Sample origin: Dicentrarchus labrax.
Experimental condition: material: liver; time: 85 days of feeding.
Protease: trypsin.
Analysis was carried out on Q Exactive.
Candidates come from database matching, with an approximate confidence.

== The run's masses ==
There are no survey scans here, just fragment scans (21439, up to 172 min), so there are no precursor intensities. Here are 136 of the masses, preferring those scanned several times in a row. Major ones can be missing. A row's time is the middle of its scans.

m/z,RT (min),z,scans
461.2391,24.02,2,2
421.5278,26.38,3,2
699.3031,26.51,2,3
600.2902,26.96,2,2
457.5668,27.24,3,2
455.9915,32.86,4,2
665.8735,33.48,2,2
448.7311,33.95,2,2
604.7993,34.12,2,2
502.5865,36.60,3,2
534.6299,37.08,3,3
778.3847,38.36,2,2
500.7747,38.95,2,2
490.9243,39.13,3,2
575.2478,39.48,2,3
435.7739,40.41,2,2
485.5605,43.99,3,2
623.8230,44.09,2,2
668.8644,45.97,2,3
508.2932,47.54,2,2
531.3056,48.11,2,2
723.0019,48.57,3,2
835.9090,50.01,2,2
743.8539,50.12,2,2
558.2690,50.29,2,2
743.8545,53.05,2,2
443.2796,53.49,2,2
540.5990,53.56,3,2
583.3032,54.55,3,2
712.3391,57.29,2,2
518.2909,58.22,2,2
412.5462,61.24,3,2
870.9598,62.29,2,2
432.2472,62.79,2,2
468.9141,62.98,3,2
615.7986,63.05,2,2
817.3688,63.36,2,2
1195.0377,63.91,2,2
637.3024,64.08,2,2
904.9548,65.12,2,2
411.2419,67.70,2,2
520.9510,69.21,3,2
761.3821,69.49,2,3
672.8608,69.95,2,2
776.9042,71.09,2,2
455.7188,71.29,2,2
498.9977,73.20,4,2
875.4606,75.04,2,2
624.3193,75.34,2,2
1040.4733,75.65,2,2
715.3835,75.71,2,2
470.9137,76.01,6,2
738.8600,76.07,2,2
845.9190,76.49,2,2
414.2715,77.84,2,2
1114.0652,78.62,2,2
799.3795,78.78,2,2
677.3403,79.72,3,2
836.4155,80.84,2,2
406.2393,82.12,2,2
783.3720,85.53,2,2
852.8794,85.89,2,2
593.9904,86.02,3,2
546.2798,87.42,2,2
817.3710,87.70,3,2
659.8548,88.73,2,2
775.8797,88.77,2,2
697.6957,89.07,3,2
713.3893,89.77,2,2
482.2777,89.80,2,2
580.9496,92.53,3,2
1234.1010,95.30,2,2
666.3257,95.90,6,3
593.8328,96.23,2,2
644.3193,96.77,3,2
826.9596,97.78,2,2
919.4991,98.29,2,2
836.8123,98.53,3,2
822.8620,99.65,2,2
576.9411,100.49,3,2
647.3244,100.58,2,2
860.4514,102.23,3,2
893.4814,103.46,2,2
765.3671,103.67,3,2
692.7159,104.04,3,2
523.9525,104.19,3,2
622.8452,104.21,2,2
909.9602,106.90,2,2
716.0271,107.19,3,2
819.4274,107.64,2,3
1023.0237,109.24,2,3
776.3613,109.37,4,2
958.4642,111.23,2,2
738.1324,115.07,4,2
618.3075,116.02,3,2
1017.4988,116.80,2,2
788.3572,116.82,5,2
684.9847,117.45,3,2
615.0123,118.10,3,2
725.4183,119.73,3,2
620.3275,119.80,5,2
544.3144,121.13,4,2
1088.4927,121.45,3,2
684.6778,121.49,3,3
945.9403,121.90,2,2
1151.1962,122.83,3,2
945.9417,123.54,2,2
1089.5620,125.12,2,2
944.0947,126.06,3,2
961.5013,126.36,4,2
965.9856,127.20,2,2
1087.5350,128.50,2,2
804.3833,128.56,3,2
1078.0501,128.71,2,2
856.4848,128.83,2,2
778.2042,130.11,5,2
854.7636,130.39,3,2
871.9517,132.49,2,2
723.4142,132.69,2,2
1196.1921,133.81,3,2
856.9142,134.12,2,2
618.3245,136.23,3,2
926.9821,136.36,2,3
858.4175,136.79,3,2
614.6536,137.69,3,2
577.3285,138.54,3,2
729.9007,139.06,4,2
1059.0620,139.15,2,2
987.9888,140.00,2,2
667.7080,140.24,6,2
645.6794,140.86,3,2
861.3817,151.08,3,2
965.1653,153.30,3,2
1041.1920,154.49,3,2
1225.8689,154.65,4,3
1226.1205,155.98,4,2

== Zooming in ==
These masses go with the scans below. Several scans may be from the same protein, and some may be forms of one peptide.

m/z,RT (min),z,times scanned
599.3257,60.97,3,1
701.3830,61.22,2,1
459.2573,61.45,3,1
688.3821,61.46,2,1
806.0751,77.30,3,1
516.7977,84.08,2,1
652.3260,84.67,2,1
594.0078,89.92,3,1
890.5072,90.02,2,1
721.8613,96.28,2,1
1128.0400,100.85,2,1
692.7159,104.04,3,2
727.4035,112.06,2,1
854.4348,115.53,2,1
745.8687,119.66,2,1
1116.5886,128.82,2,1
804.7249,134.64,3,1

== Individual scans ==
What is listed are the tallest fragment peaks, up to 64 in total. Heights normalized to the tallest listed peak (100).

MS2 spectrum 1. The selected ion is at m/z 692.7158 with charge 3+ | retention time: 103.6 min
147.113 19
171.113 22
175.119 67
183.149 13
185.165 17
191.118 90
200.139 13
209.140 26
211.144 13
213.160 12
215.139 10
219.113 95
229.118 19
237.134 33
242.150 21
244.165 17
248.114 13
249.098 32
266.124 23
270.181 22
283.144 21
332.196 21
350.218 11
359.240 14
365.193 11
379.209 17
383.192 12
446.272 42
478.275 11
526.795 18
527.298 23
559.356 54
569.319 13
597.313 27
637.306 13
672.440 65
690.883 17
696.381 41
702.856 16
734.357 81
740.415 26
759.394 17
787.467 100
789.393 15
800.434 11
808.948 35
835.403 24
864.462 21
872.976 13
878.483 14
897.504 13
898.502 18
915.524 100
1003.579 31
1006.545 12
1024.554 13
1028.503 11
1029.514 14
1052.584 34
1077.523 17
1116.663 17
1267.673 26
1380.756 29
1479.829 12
Best candidate: AFLQHVLSQHQDLLSAIR
Conf.: almost certain, 99%
Other possibilities: none
Peak annotations: [(915.524, "y8"), (787.467, "y7"), (219.113, "b2"), (191.118, "a2"), (175.119, "y1"), (672.440, "y6"), (559.356, "y5"), (446.272, "y4"), (696.381, "b6"), (808.948, "y14^2"), (1052.584, "y9"), (237.134, "internal HV"), (1380.756, "y12"), (597.313, "b5"), (209.140, "internal HV-CO"), (740.415, "y13^2"), (1267.673, "y11"), (266.124, "internal QH"), (527.298, "y9^2 iso1"), (864.462, "y15-NH3^2"), (242.150, "internal LQ"), (332.196, "b3"), (229.118, "internal DL"), (526.795, "y9^2"), (898.502, "y8-NH3"), (379.209, "internal LQH"), (690.883, "y12^2"), (759.394, "b13^2"), (185.165, "internal VL-CO"), (702.856, "b12^2"), (359.240, "y3"), (878.483, "b8-H2O"), (872.976, "y15^2"), (1024.554, "b9"), (569.319, "a5"), (1006.545, "b9-H2O"), (1479.829, "y13"), (213.160, "internal VL"), (478.275, "internal LQHV"), (365.193, "internal QHV"), (800.434, "y14-NH3^2"), (350.218, "internal HVL")]

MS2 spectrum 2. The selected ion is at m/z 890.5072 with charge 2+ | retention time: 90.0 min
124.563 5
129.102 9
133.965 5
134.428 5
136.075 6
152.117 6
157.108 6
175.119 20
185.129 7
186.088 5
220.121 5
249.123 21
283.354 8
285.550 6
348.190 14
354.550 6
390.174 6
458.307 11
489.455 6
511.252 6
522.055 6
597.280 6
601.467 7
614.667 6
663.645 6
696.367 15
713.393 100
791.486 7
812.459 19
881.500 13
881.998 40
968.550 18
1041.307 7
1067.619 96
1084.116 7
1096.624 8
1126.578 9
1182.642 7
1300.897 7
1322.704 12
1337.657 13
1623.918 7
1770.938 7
Best candidate: RTGAIVDVPVGQELLGR
Conf.: highly likely, 90%
Other possibilities: none
Peak annotations: [(713.393, "b7"), (1067.619, "y10"), (881.998, "precursor-NH3^2"), (175.119, "y1"), (812.459, "b8"), (968.550, "y9"), (696.367, "b7-NH3"), (881.500, "precursor-H2O^2"), (1322.704, "b13"), (458.307, "y4"), (1182.642, "y11"), (1623.918, "y16"), (185.129, "internal AI"), (157.108, "y1-H2O"), (511.252, "internal PVGQE"), (186.088, "internal GQ")]

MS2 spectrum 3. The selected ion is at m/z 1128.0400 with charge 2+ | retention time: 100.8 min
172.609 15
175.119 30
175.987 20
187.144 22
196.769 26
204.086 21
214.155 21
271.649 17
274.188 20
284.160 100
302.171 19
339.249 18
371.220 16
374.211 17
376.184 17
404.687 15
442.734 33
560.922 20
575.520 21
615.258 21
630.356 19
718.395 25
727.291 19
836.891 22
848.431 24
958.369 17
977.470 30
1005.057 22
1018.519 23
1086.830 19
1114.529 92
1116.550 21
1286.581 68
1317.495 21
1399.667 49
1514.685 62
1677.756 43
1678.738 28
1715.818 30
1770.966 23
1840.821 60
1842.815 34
Best candidate: LSTIYYDLGDHEMSLNEVR
Conf.: almost certain, 99%
Other possibilities: none
Peak annotations: [(284.160, "b3-H2O"), (1114.529, "y9"), (1286.581, "y11"), (1514.685, "y13"), (1840.821, "y15"), (1399.667, "y12"), (1677.756, "y14"), (175.119, "y1"), (977.470, "y8"), (848.431, "y7"), (274.188, "y2"), (302.171, "b3"), (630.356, "y5")]

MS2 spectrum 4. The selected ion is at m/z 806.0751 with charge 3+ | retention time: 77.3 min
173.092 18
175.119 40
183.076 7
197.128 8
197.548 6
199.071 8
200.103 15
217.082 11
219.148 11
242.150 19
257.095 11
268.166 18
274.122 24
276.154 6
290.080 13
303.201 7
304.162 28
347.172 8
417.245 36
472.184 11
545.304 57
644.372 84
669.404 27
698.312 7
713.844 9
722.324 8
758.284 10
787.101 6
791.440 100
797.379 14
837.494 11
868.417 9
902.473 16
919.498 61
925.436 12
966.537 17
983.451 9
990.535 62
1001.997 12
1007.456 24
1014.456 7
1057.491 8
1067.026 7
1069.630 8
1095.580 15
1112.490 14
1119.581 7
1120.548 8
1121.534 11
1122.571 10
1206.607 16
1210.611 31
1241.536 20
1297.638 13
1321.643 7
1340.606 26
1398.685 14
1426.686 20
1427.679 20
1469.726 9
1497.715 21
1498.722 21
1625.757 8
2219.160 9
Best candidate: ATLQVRPAEEDSEAQFVQIER
Conf.: almost certain, 99%
Other possibilities: none
Peak annotations: [(791.440, "y6"), (644.372, "y5"), (990.535, "y8"), (919.498, "y7"), (545.304, "y4"), (175.119, "y1"), (417.245, "y3"), (1210.611, "b11"), (304.162, "y2"), (669.404, "b6"), (1498.722, "b14 iso1"), (1497.715, "b14"), (1427.679, "b13 iso1"), (1426.686, "b13"), (242.150, "internal LQ"), (173.092, "b2"), (268.166, "b3-H2O"), (966.537, "b9"), (902.473, "y7-NH3"), (1206.607, "y10"), (1095.580, "b10"), (200.103, "internal AQ"), (1398.685, "a13"), (1297.638, "b12"), (1001.997, "y17^2"), (837.494, "b8"), (217.082, "internal SE"), (1122.571, "y19^2"), (1469.726, "a14"), (713.844, "b13^2"), (199.071, "internal SE-H2O"), (347.172, "internal AQF"), (1321.643, "y11"), (1119.581, "y9")]

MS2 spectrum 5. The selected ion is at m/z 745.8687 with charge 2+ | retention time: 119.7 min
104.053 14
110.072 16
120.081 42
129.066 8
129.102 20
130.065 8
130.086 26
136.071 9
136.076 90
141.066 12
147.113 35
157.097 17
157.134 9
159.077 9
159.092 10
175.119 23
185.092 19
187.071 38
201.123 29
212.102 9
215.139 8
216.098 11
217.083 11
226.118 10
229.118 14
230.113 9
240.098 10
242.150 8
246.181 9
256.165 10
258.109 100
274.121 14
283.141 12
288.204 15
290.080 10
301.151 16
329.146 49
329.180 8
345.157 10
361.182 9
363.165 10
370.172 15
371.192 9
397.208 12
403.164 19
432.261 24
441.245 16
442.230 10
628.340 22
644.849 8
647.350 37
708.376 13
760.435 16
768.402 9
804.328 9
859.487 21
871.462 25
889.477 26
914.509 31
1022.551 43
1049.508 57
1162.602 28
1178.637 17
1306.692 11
Best candidate: ADAALC[+57.0215]ELSQWVK
Conf.: almost certain, 99%
Other possibilities: none
Peak annotations: [(258.109, "b3"), (1049.508, "y8"), (329.146, "b4"), (187.071, "b2"), (647.350, "y5"), (147.113, "y1"), (201.123, "internal LS"), (1162.602, "y9"), (130.086, "y1-NH3"), (889.477, "y7"), (871.462, "y7-H2O"), (432.261, "y3"), (129.102, "y1-H2O"), (403.164, "internal LC[+57.0215]E"), (301.151, "a4"), (760.435, "y6"), (274.121, "internal LC[+57.0215]"), (216.098, "internal SQ"), (345.157, "internal ALC[+57.0215]"), (256.165, "internal AAL"), (290.080, "internal C[+57.0215]E"), (442.230, "b5"), (159.092, "W immonium"), (240.098, "b3-H2O"), (371.192, "internal DAAL"), (159.077, "a2"), (230.113, "a3"), (246.181, "y2"), (329.180, "internal LSQ")]

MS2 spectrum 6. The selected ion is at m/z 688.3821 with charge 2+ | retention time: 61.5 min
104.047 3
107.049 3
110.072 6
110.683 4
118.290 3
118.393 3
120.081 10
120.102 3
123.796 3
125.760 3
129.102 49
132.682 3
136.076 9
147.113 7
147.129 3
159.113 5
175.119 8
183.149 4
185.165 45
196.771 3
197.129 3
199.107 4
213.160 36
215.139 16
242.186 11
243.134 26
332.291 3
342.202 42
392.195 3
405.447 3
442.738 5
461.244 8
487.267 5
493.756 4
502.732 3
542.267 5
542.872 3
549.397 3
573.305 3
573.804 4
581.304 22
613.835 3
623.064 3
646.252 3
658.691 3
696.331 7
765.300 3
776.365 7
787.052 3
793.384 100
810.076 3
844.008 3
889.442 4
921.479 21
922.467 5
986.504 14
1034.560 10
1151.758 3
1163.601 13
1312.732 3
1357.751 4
Best candidate: VIELKPDFTSAR
Conf.: almost certain, 99%
Other possibilities: none
Peak annotations: [(793.384, "y7"), (185.165, "a2"), (342.202, "b3"), (213.160, "b2"), (243.134, "internal IE"), (581.304, "y5"), (921.479, "y8"), (215.139, "internal IE-CO"), (1163.601, "y10"), (242.186, "internal LK"), (120.081, "F immonium"), (1034.560, "y9"), (461.244, "y8^2"), (175.119, "y1"), (776.365, "y7-NH3"), (696.331, "y6"), (573.804, "y10-H2O^2 iso1"), (573.305, "y10-H2O^2")]

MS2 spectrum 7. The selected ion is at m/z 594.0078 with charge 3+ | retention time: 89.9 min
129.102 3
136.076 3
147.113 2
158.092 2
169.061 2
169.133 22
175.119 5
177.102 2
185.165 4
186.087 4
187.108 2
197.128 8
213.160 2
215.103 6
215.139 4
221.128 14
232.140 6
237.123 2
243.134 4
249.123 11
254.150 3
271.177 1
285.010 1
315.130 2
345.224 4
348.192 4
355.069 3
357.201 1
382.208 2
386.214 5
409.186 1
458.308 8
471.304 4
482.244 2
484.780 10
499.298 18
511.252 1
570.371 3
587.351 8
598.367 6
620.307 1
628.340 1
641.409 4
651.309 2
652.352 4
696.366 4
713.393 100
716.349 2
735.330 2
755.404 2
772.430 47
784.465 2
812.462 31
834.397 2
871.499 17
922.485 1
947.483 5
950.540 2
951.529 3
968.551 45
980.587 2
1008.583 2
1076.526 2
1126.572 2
Same neutral mass as scan 2, in a different charge state and at about the same time. Recurring here: that scan's b7, b8, y1, y4 and y9.
Best candidate: RTGAIVDVPVGQELLGR
Conf.: almost certain, 99%
Other possibilities: none
Peak annotations: [(713.393, "b7"), (772.430, "y7"), (968.551, "y9"), (812.462, "b8"), (169.133, "internal VP-CO"), (499.298, "b5"), (871.499, "y8"), (484.780, "y9^2"), (587.351, "y5"), (458.308, "y4"), (197.128, "internal VP"), (232.140, "y2"), (215.103, "internal VD"), (598.367, "b6"), (386.214, "b4"), (175.119, "y1"), (345.224, "y3"), (215.139, "internal EL-CO"), (348.192, "b7-H2O^2"), (186.087, "internal GQ"), (471.304, "a5"), (243.134, "internal EL"), (696.366, "b7-NH3"), (185.165, "internal IV-CO"), (254.150, "internal PVG"), (570.371, "a6"), (951.529, "y9-NH3"), (382.208, "internal PVGQ"), (755.404, "y7-NH3"), (187.108, "internal VD-CO"), (784.465, "a8"), (315.130, "internal GQE"), (158.092, "b3^2"), (1008.583, "b10"), (980.587, "a10"), (213.160, "internal IV"), (950.540, "y9-H2O"), (357.201, "b7^2"), (511.252, "internal PVGQE")]

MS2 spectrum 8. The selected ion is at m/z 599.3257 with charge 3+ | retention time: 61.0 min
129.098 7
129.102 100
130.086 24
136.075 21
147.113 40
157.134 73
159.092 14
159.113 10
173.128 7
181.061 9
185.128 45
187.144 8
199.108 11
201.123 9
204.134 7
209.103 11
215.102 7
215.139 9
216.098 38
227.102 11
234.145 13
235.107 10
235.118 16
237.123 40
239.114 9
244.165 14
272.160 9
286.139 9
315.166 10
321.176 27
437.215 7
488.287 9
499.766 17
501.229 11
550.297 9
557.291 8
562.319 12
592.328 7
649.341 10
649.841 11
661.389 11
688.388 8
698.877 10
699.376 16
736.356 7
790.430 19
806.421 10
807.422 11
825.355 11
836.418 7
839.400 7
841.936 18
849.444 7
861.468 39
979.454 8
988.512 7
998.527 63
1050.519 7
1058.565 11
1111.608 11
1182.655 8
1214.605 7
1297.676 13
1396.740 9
Best candidate: IASQVDAIHAEVLQSSK
Conf.: almost certain, 99%
Other possibilities: none
Peak annotations: [(129.102, "y1-H2O"), (157.134, "a2"), (998.527, "y9"), (185.128, "b2"), (147.113, "y1"), (861.468, "y8"), (216.098, "internal SQ"), (321.176, "y3"), (130.086, "y1-NH3"), (790.430, "y7"), (841.936, "y16^2"), (499.766, "y9^2"), (699.376, "y13^2 iso1"), (244.165, "a3"), (234.145, "y2"), (1297.676, "y12"), (562.319, "y5"), (649.841, "y12^2 iso1"), (661.389, "y6"), (209.103, "internal HA"), (1111.608, "y10"), (806.421, "y15^2"), (315.166, "internal SQV"), (698.877, "y13^2"), (649.341, "y12^2"), (286.139, "internal VDA"), (1396.740, "y13"), (272.160, "b3"), (1182.655, "y11"), (437.215, "internal DAIH"), (215.102, "internal VD"), (988.512, "b10-H2O")]

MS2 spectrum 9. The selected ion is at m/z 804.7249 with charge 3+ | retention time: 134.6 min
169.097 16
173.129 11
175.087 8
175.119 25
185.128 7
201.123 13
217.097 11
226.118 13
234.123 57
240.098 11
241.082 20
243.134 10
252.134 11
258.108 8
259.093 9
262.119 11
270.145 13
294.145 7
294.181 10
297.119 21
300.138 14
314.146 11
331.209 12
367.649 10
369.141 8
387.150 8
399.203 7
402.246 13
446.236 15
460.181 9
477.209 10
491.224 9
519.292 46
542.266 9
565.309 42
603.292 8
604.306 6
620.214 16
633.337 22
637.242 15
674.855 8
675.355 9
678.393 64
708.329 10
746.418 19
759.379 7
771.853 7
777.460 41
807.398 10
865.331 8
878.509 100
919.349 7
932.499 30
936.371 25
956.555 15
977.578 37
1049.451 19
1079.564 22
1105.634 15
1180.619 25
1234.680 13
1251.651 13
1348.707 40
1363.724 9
Best candidate: QGQYC[+57.0215]PMAIEEQVTVIYAGVR
Conf.: almost certain, 99%
Other possibilities: none
Peak annotations: [(878.509, "y8"), (678.393, "y6"), (565.309, "y5"), (777.460, "y7"), (977.578, "y9"), (936.371, "b8"), (175.119, "y1"), (297.119, "b3-NH3"), (241.082, "internal EE-H2O"), (1049.451, "b9"), (620.214, "b5-NH3"), (1105.634, "y10"), (637.242, "b5"), (300.138, "internal PMA"), (402.246, "y4"), (201.123, "internal VT"), (1234.680, "y11"), (331.209, "y3"), (240.098, "internal EQ-H2O"), (173.129, "internal VT-CO"), (314.146, "b3"), (477.209, "b4"), (243.134, "internal IE"), (1363.724, "y12"), (542.266, "internal PMAIE"), (259.093, "internal EE"), (460.181, "b4-NH3"), (865.331, "b7"), (369.141, "internal EEQ-H2O"), (258.108, "internal EQ"), (387.150, "internal EEQ"), (919.349, "b8-NH3"), (185.128, "internal AI")]

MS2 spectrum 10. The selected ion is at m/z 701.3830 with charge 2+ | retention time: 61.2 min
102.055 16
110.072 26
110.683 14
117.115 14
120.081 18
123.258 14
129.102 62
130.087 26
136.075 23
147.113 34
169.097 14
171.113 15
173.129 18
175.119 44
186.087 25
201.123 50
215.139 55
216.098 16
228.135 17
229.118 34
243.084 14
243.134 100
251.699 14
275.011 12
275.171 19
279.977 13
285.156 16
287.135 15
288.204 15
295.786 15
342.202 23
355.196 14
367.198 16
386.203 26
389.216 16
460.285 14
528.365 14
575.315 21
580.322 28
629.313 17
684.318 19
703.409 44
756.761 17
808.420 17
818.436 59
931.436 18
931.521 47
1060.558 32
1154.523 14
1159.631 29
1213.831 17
Best candidate: LEVELDKDTLAR
Conf.: almost certain, 99%
Other possibilities: none
Peak annotations: [(243.134, "b2"), (818.436, "y7"), (215.139, "a2"), (931.521, "y8"), (175.119, "y1"), (703.409, "y6"), (1060.558, "y9"), (1159.631, "y10"), (580.322, "y10^2"), (342.202, "b3"), (575.315, "y5"), (102.055, "E immonium"), (460.285, "y4")]

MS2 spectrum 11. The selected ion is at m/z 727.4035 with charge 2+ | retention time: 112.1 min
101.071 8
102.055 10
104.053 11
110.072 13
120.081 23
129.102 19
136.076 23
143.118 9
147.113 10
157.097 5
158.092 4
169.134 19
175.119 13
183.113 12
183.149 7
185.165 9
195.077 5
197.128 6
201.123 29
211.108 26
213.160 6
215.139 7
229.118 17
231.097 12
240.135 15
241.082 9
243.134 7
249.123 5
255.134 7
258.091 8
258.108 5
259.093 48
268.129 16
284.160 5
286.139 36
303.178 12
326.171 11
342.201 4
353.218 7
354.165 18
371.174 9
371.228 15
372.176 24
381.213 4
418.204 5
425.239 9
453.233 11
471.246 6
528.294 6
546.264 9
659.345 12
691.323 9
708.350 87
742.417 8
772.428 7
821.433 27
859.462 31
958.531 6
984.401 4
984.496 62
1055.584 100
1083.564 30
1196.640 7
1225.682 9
Best candidate: EVGLPVSLIQDAGR
Conf.: almost certain, 99%
Other possibilities: none
Peak annotations: [(1055.584, "y10"), (286.139, "b3"), (859.462, "y8"), (201.123, "a2"), (211.108, "b2-H2O"), (229.118, "b2"), (268.129, "b3-H2O"), (175.119, "y1"), (659.345, "y6"), (303.178, "y3"), (102.055, "a1"), (546.264, "y5"), (1225.682, "y12"), (101.071, "Q immonium"), (772.428, "y7"), (528.294, "y10^2"), (958.531, "y9"), (284.160, "internal PVS"), (418.204, "y4"), (381.213, "b4-H2O"), (158.092, "y1-NH3")]
Probably co-isolated: EEIVYLPC[+57.0215]IYR, 2+, precursor 727.87. Ions: b2 259.093, b3 372.176, b4 471.246, y5 708.350, y6 821.433, y7 984.496, y8 1083.564

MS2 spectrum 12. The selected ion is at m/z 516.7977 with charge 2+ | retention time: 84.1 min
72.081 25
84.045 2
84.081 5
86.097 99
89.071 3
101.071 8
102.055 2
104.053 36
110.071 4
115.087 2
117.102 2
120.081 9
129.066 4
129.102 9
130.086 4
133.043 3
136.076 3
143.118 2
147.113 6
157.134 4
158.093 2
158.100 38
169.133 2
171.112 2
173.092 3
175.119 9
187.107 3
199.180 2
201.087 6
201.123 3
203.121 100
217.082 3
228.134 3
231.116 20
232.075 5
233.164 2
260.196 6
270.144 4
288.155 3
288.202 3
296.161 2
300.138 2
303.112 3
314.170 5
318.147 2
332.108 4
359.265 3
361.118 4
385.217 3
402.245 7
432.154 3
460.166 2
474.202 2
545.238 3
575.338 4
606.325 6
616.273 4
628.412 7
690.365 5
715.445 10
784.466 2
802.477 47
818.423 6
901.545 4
Best candidate: MVSSLLNLR
Conf.: almost certain, 99%
Other possibilities: none
Peak annotations: [(203.121, "a2"), (86.097, "L/I immonium"), (802.477, "y7"), (104.053, "M immonium"), (72.081, "V immonium"), (231.116, "b2"), (715.445, "y6"), (175.119, "y1"), (628.412, "y5"), (402.245, "y3"), (901.545, "y8"), (270.144, "internal SSL-H2O"), (288.202, "y2"), (187.107, "internal VS"), (288.155, "internal SSL"), (201.123, "internal SL"), (385.217, "y3-NH3"), (228.134, "internal LN"), (318.147, "b3"), (784.466, "y7-H2O"), (158.093, "y1-NH3"), (300.138, "b3-H2O")]
Probably co-isolated: AC[+57.0215]AELALGADSEVLK, 3+, precursor 516.26. Ions: y1 147.113, b2 232.075, y2 260.196, b3 303.112, y3 359.265, b4 432.154, b5 545.238, y5 575.338, b6 616.273, y6 690.365, y8 818.423

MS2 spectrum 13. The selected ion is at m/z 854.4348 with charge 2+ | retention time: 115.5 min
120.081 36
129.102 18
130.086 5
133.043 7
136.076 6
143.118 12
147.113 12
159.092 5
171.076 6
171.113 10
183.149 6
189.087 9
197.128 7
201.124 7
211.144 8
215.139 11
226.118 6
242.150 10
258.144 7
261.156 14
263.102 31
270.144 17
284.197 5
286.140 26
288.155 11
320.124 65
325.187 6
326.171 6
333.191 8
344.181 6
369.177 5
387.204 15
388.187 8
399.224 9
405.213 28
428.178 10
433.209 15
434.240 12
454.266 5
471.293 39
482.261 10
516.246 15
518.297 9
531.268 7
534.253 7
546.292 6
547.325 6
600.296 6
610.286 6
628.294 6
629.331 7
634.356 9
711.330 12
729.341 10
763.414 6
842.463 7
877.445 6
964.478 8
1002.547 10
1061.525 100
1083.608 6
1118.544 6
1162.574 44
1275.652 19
Best candidate: FDGLLTPSDQSLTWK
Conf.: almost certain, 99%
Other possibilities: none
Peak annotations: [(1061.525, "y9"), (320.124, "b3"), (1162.574, "y10"), (120.081, "F immonium"), (263.102, "b2"), (405.213, "a4"), (286.140, "internal DGL"), (1275.652, "y11"), (129.102, "y1-H2O"), (433.209, "b4"), (434.240, "y3"), (143.118, "internal GL-CO"), (147.113, "y1"), (215.139, "internal LT"), (171.113, "internal GL"), (428.178, "internal PSDQ"), (399.224, "internal DGLL"), (634.356, "y5"), (518.297, "a5"), (964.478, "y8"), (333.191, "y2"), (629.331, "b6-H2O"), (197.128, "internal LT-H2O"), (531.268, "y9^2"), (201.124, "internal SL"), (546.292, "b5"), (547.325, "y4"), (877.445, "y7"), (628.294, "internal PSDQSL"), (159.092, "W immonium"), (130.086, "y1-NH3"), (284.197, "internal GLL")]

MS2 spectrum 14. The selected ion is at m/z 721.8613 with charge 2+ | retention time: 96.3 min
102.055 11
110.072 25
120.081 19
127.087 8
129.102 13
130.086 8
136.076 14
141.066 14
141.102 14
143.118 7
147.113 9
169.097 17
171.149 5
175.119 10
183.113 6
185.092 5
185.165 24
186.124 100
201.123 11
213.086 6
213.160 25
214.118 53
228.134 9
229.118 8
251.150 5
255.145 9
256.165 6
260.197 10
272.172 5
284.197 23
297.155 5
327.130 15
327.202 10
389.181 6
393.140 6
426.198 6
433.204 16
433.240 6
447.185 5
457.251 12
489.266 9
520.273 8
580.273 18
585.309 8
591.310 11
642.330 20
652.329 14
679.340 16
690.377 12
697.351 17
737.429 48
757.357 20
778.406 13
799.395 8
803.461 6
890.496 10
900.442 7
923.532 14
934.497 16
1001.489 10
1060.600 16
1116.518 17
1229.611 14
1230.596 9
Best candidate: NVIDTTFYNDIK
Conf.: almost certain, 99%
Other possibilities: none
Peak annotations: [(186.124, "a2"), (214.118, "b2"), (120.081, "F immonium"), (1116.518, "y9"), (652.329, "y5"), (136.076, "Y immonium"), (1229.611, "y10"), (129.102, "y1-H2O"), (1001.489, "y8"), (327.202, "b3"), (260.197, "y2"), (147.113, "y1"), (489.266, "y4"), (799.395, "y6"), (130.086, "y1-NH3"), (900.442, "y7"), (393.140, "internal YND")]

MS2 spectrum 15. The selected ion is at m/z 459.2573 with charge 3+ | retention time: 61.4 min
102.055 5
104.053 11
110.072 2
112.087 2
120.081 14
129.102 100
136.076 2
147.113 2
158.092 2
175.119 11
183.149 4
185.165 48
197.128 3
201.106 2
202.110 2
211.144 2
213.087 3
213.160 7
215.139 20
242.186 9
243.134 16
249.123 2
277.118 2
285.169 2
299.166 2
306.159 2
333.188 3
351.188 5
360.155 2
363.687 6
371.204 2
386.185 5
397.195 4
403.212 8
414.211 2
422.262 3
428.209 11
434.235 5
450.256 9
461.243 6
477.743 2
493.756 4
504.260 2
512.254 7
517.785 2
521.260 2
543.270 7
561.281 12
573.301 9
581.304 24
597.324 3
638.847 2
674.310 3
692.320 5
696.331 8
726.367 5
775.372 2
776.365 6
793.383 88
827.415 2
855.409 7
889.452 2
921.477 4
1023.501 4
The same neutral mass as scan 6, at another charge and at about the same time. Shared peaks include that scan's b2, y1, y5, y6, y7, y8 and y8^2.
Best candidate: VIELKPDFTSAR
Conf.: almost certain, 99%
Other possibilities: none
Peak annotations: [(793.383, "y7"), (185.165, "a2"), (581.304, "y5"), (215.139, "internal IE-CO"), (243.134, "internal IE"), (120.081, "F immonium"), (175.119, "y1"), (573.301, "y10-H2O^2"), (242.186, "internal LK"), (696.331, "y6"), (213.160, "b2"), (461.243, "y8^2"), (434.235, "y4"), (102.055, "E immonium"), (921.477, "y8"), (397.195, "y7^2"), (213.087, "internal PD"), (333.188, "y3"), (158.092, "y1-NH3"), (249.123, "internal FT"), (775.372, "y7-H2O"), (360.155, "internal PDF"), (638.847, "y11^2"), (112.087, "R-NH3 immonium"), (517.785, "y9^2")]

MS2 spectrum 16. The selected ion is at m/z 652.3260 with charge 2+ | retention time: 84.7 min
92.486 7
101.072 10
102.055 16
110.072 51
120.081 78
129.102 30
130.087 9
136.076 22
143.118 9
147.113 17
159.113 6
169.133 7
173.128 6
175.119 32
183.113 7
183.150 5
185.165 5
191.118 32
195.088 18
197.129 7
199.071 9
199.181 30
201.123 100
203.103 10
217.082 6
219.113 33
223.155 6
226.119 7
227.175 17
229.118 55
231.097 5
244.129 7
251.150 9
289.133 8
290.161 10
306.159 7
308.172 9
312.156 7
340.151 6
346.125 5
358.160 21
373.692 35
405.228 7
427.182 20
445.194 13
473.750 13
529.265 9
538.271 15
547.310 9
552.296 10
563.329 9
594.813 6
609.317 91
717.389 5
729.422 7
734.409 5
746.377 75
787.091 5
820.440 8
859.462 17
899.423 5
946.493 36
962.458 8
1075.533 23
Best candidate: DLESLHGFVMR
Conf.: almost certain, 99%
Other possibilities: none
Peak annotations: [(201.123, "a2"), (609.317, "y5"), (120.081, "F immonium"), (746.377, "y6"), (229.118, "b2"), (110.072, "H immonium"), (946.493, "y8"), (373.692, "y6^2"), (175.119, "y1"), (1075.533, "y9"), (358.160, "b3"), (427.182, "b4-H2O"), (195.088, "internal HG"), (859.462, "y7"), (102.055, "E immonium"), (538.271, "y9^2"), (473.750, "y8^2"), (445.194, "b4"), (552.296, "y4"), (308.172, "internal LHG"), (529.265, "y9-H2O^2"), (251.150, "internal LH"), (199.071, "internal ES-H2O"), (289.133, "y2-NH3"), (306.159, "y2"), (405.228, "y3"), (594.813, "y10^2"), (340.151, "b3-H2O"), (217.082, "internal ES"), (223.155, "internal LH-CO"), (899.423, "b8")]

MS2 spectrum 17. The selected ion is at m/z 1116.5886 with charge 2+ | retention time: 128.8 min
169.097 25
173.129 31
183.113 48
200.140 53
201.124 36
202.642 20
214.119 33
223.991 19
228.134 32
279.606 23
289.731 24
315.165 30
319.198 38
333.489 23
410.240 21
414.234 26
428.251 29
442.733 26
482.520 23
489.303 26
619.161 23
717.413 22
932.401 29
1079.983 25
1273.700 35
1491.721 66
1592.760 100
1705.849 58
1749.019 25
Best candidate: VTVNILTSDQTEDVLDAVATK
Conf.: highly likely, 90%
Other possibilities: none
Peak annotations: [(1592.760, "y15"), (1491.721, "y14"), (1705.849, "y16"), (200.140, "internal NI-CO"), (183.113, "b2-H2O"), (319.198, "y3"), (201.124, "b2"), (214.119, "internal VN"), (228.134, "internal NI"), (173.129, "a2"), (315.165, "internal TVN"), (428.251, "internal TVNI"), (489.303, "y5"), (414.234, "b4"), (717.413, "y7")]

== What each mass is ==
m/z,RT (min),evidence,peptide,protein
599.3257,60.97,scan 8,IASQVDAIHAEVLQSSK,apoba
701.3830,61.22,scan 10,LEVELDKDTLAR,afg3l2
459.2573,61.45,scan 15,VIELKPDFTSAR,dnajc3a
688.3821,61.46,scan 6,VIELKPDFTSAR,dnajc3a
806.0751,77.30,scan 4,ATLQVRPAEEDSEAQFVQIER,THAP domain-containing protein 1 (A0A8C4E9I5)
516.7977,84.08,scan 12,MVSSLLNLR,THAP domain-containing protein 1 (A0A8C4E9I5)
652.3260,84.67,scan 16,DLESLHGFVMR,txndc5
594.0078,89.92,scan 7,RTGAIVDVPVGQELLGR,a variant or close relative of ATP synthase subunit alpha (A0A8C4HGE2)
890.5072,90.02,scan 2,RTGAIVDVPVGQELLGR,a variant or close relative of ATP synthase subunit alpha (A0A8C4HGE2)
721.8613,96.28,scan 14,NVIDTTFYNDIK,apoba
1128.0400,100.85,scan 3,LSTIYYDLGDHEMSLNEVR,dnajc3a
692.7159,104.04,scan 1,AFLQHVLSQHQDLLSAIR,a variant or close relative of ATP synthase subunit alpha (A0A8C4HGE2)
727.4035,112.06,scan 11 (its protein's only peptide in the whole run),EVGLPVSLIQDAGR,ptrh2 (rests on one peptide)
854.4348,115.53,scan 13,FDGLLTPSDQSLTWK,apoba
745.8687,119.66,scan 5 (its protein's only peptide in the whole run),ADAALC[+57.0215]ELSQWVK,Prostaglandin reductase 2 (A0A8P4KHL4) (rests on one peptide)
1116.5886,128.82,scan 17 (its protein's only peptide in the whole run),VTVNILTSDQTEDVLDAVATK,snx17 (rests on one peptide)
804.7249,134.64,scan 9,QGQYC[+57.0215]PMAIEEQVTVIYAGVR,ATP synthase subunit alpha (A0A8C4HGE2)

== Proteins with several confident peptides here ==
- Scans 1, 2, 7 and 9: 3 peptides of ATP synthase subunit alpha (LOC127376068, A0A8C4HGE2) or of its close relatives.
- Scans 3, 6 and 15: 2 peptides of DnaJ homolog subfamily C member 3 (dnajc3a, A0A8P4KNF2). These scans cover residues 102-113 and 233-251 of its 505 residues.
- Scans 4 and 12: 2 peptides of THAP domain-containing protein 1 (LOC127359749, A0A8C4E9I5). These scans cover residues 20-40 and 60-68 of its 1204 residues.
- Scans 8, 13 and 14: 3 peptides of Apolipoprotein Ba (apoba, A0A8C4DSJ0). These scans cover residues 1947-1961, 2459-2470 and 4297-4313 of its 4412 residues.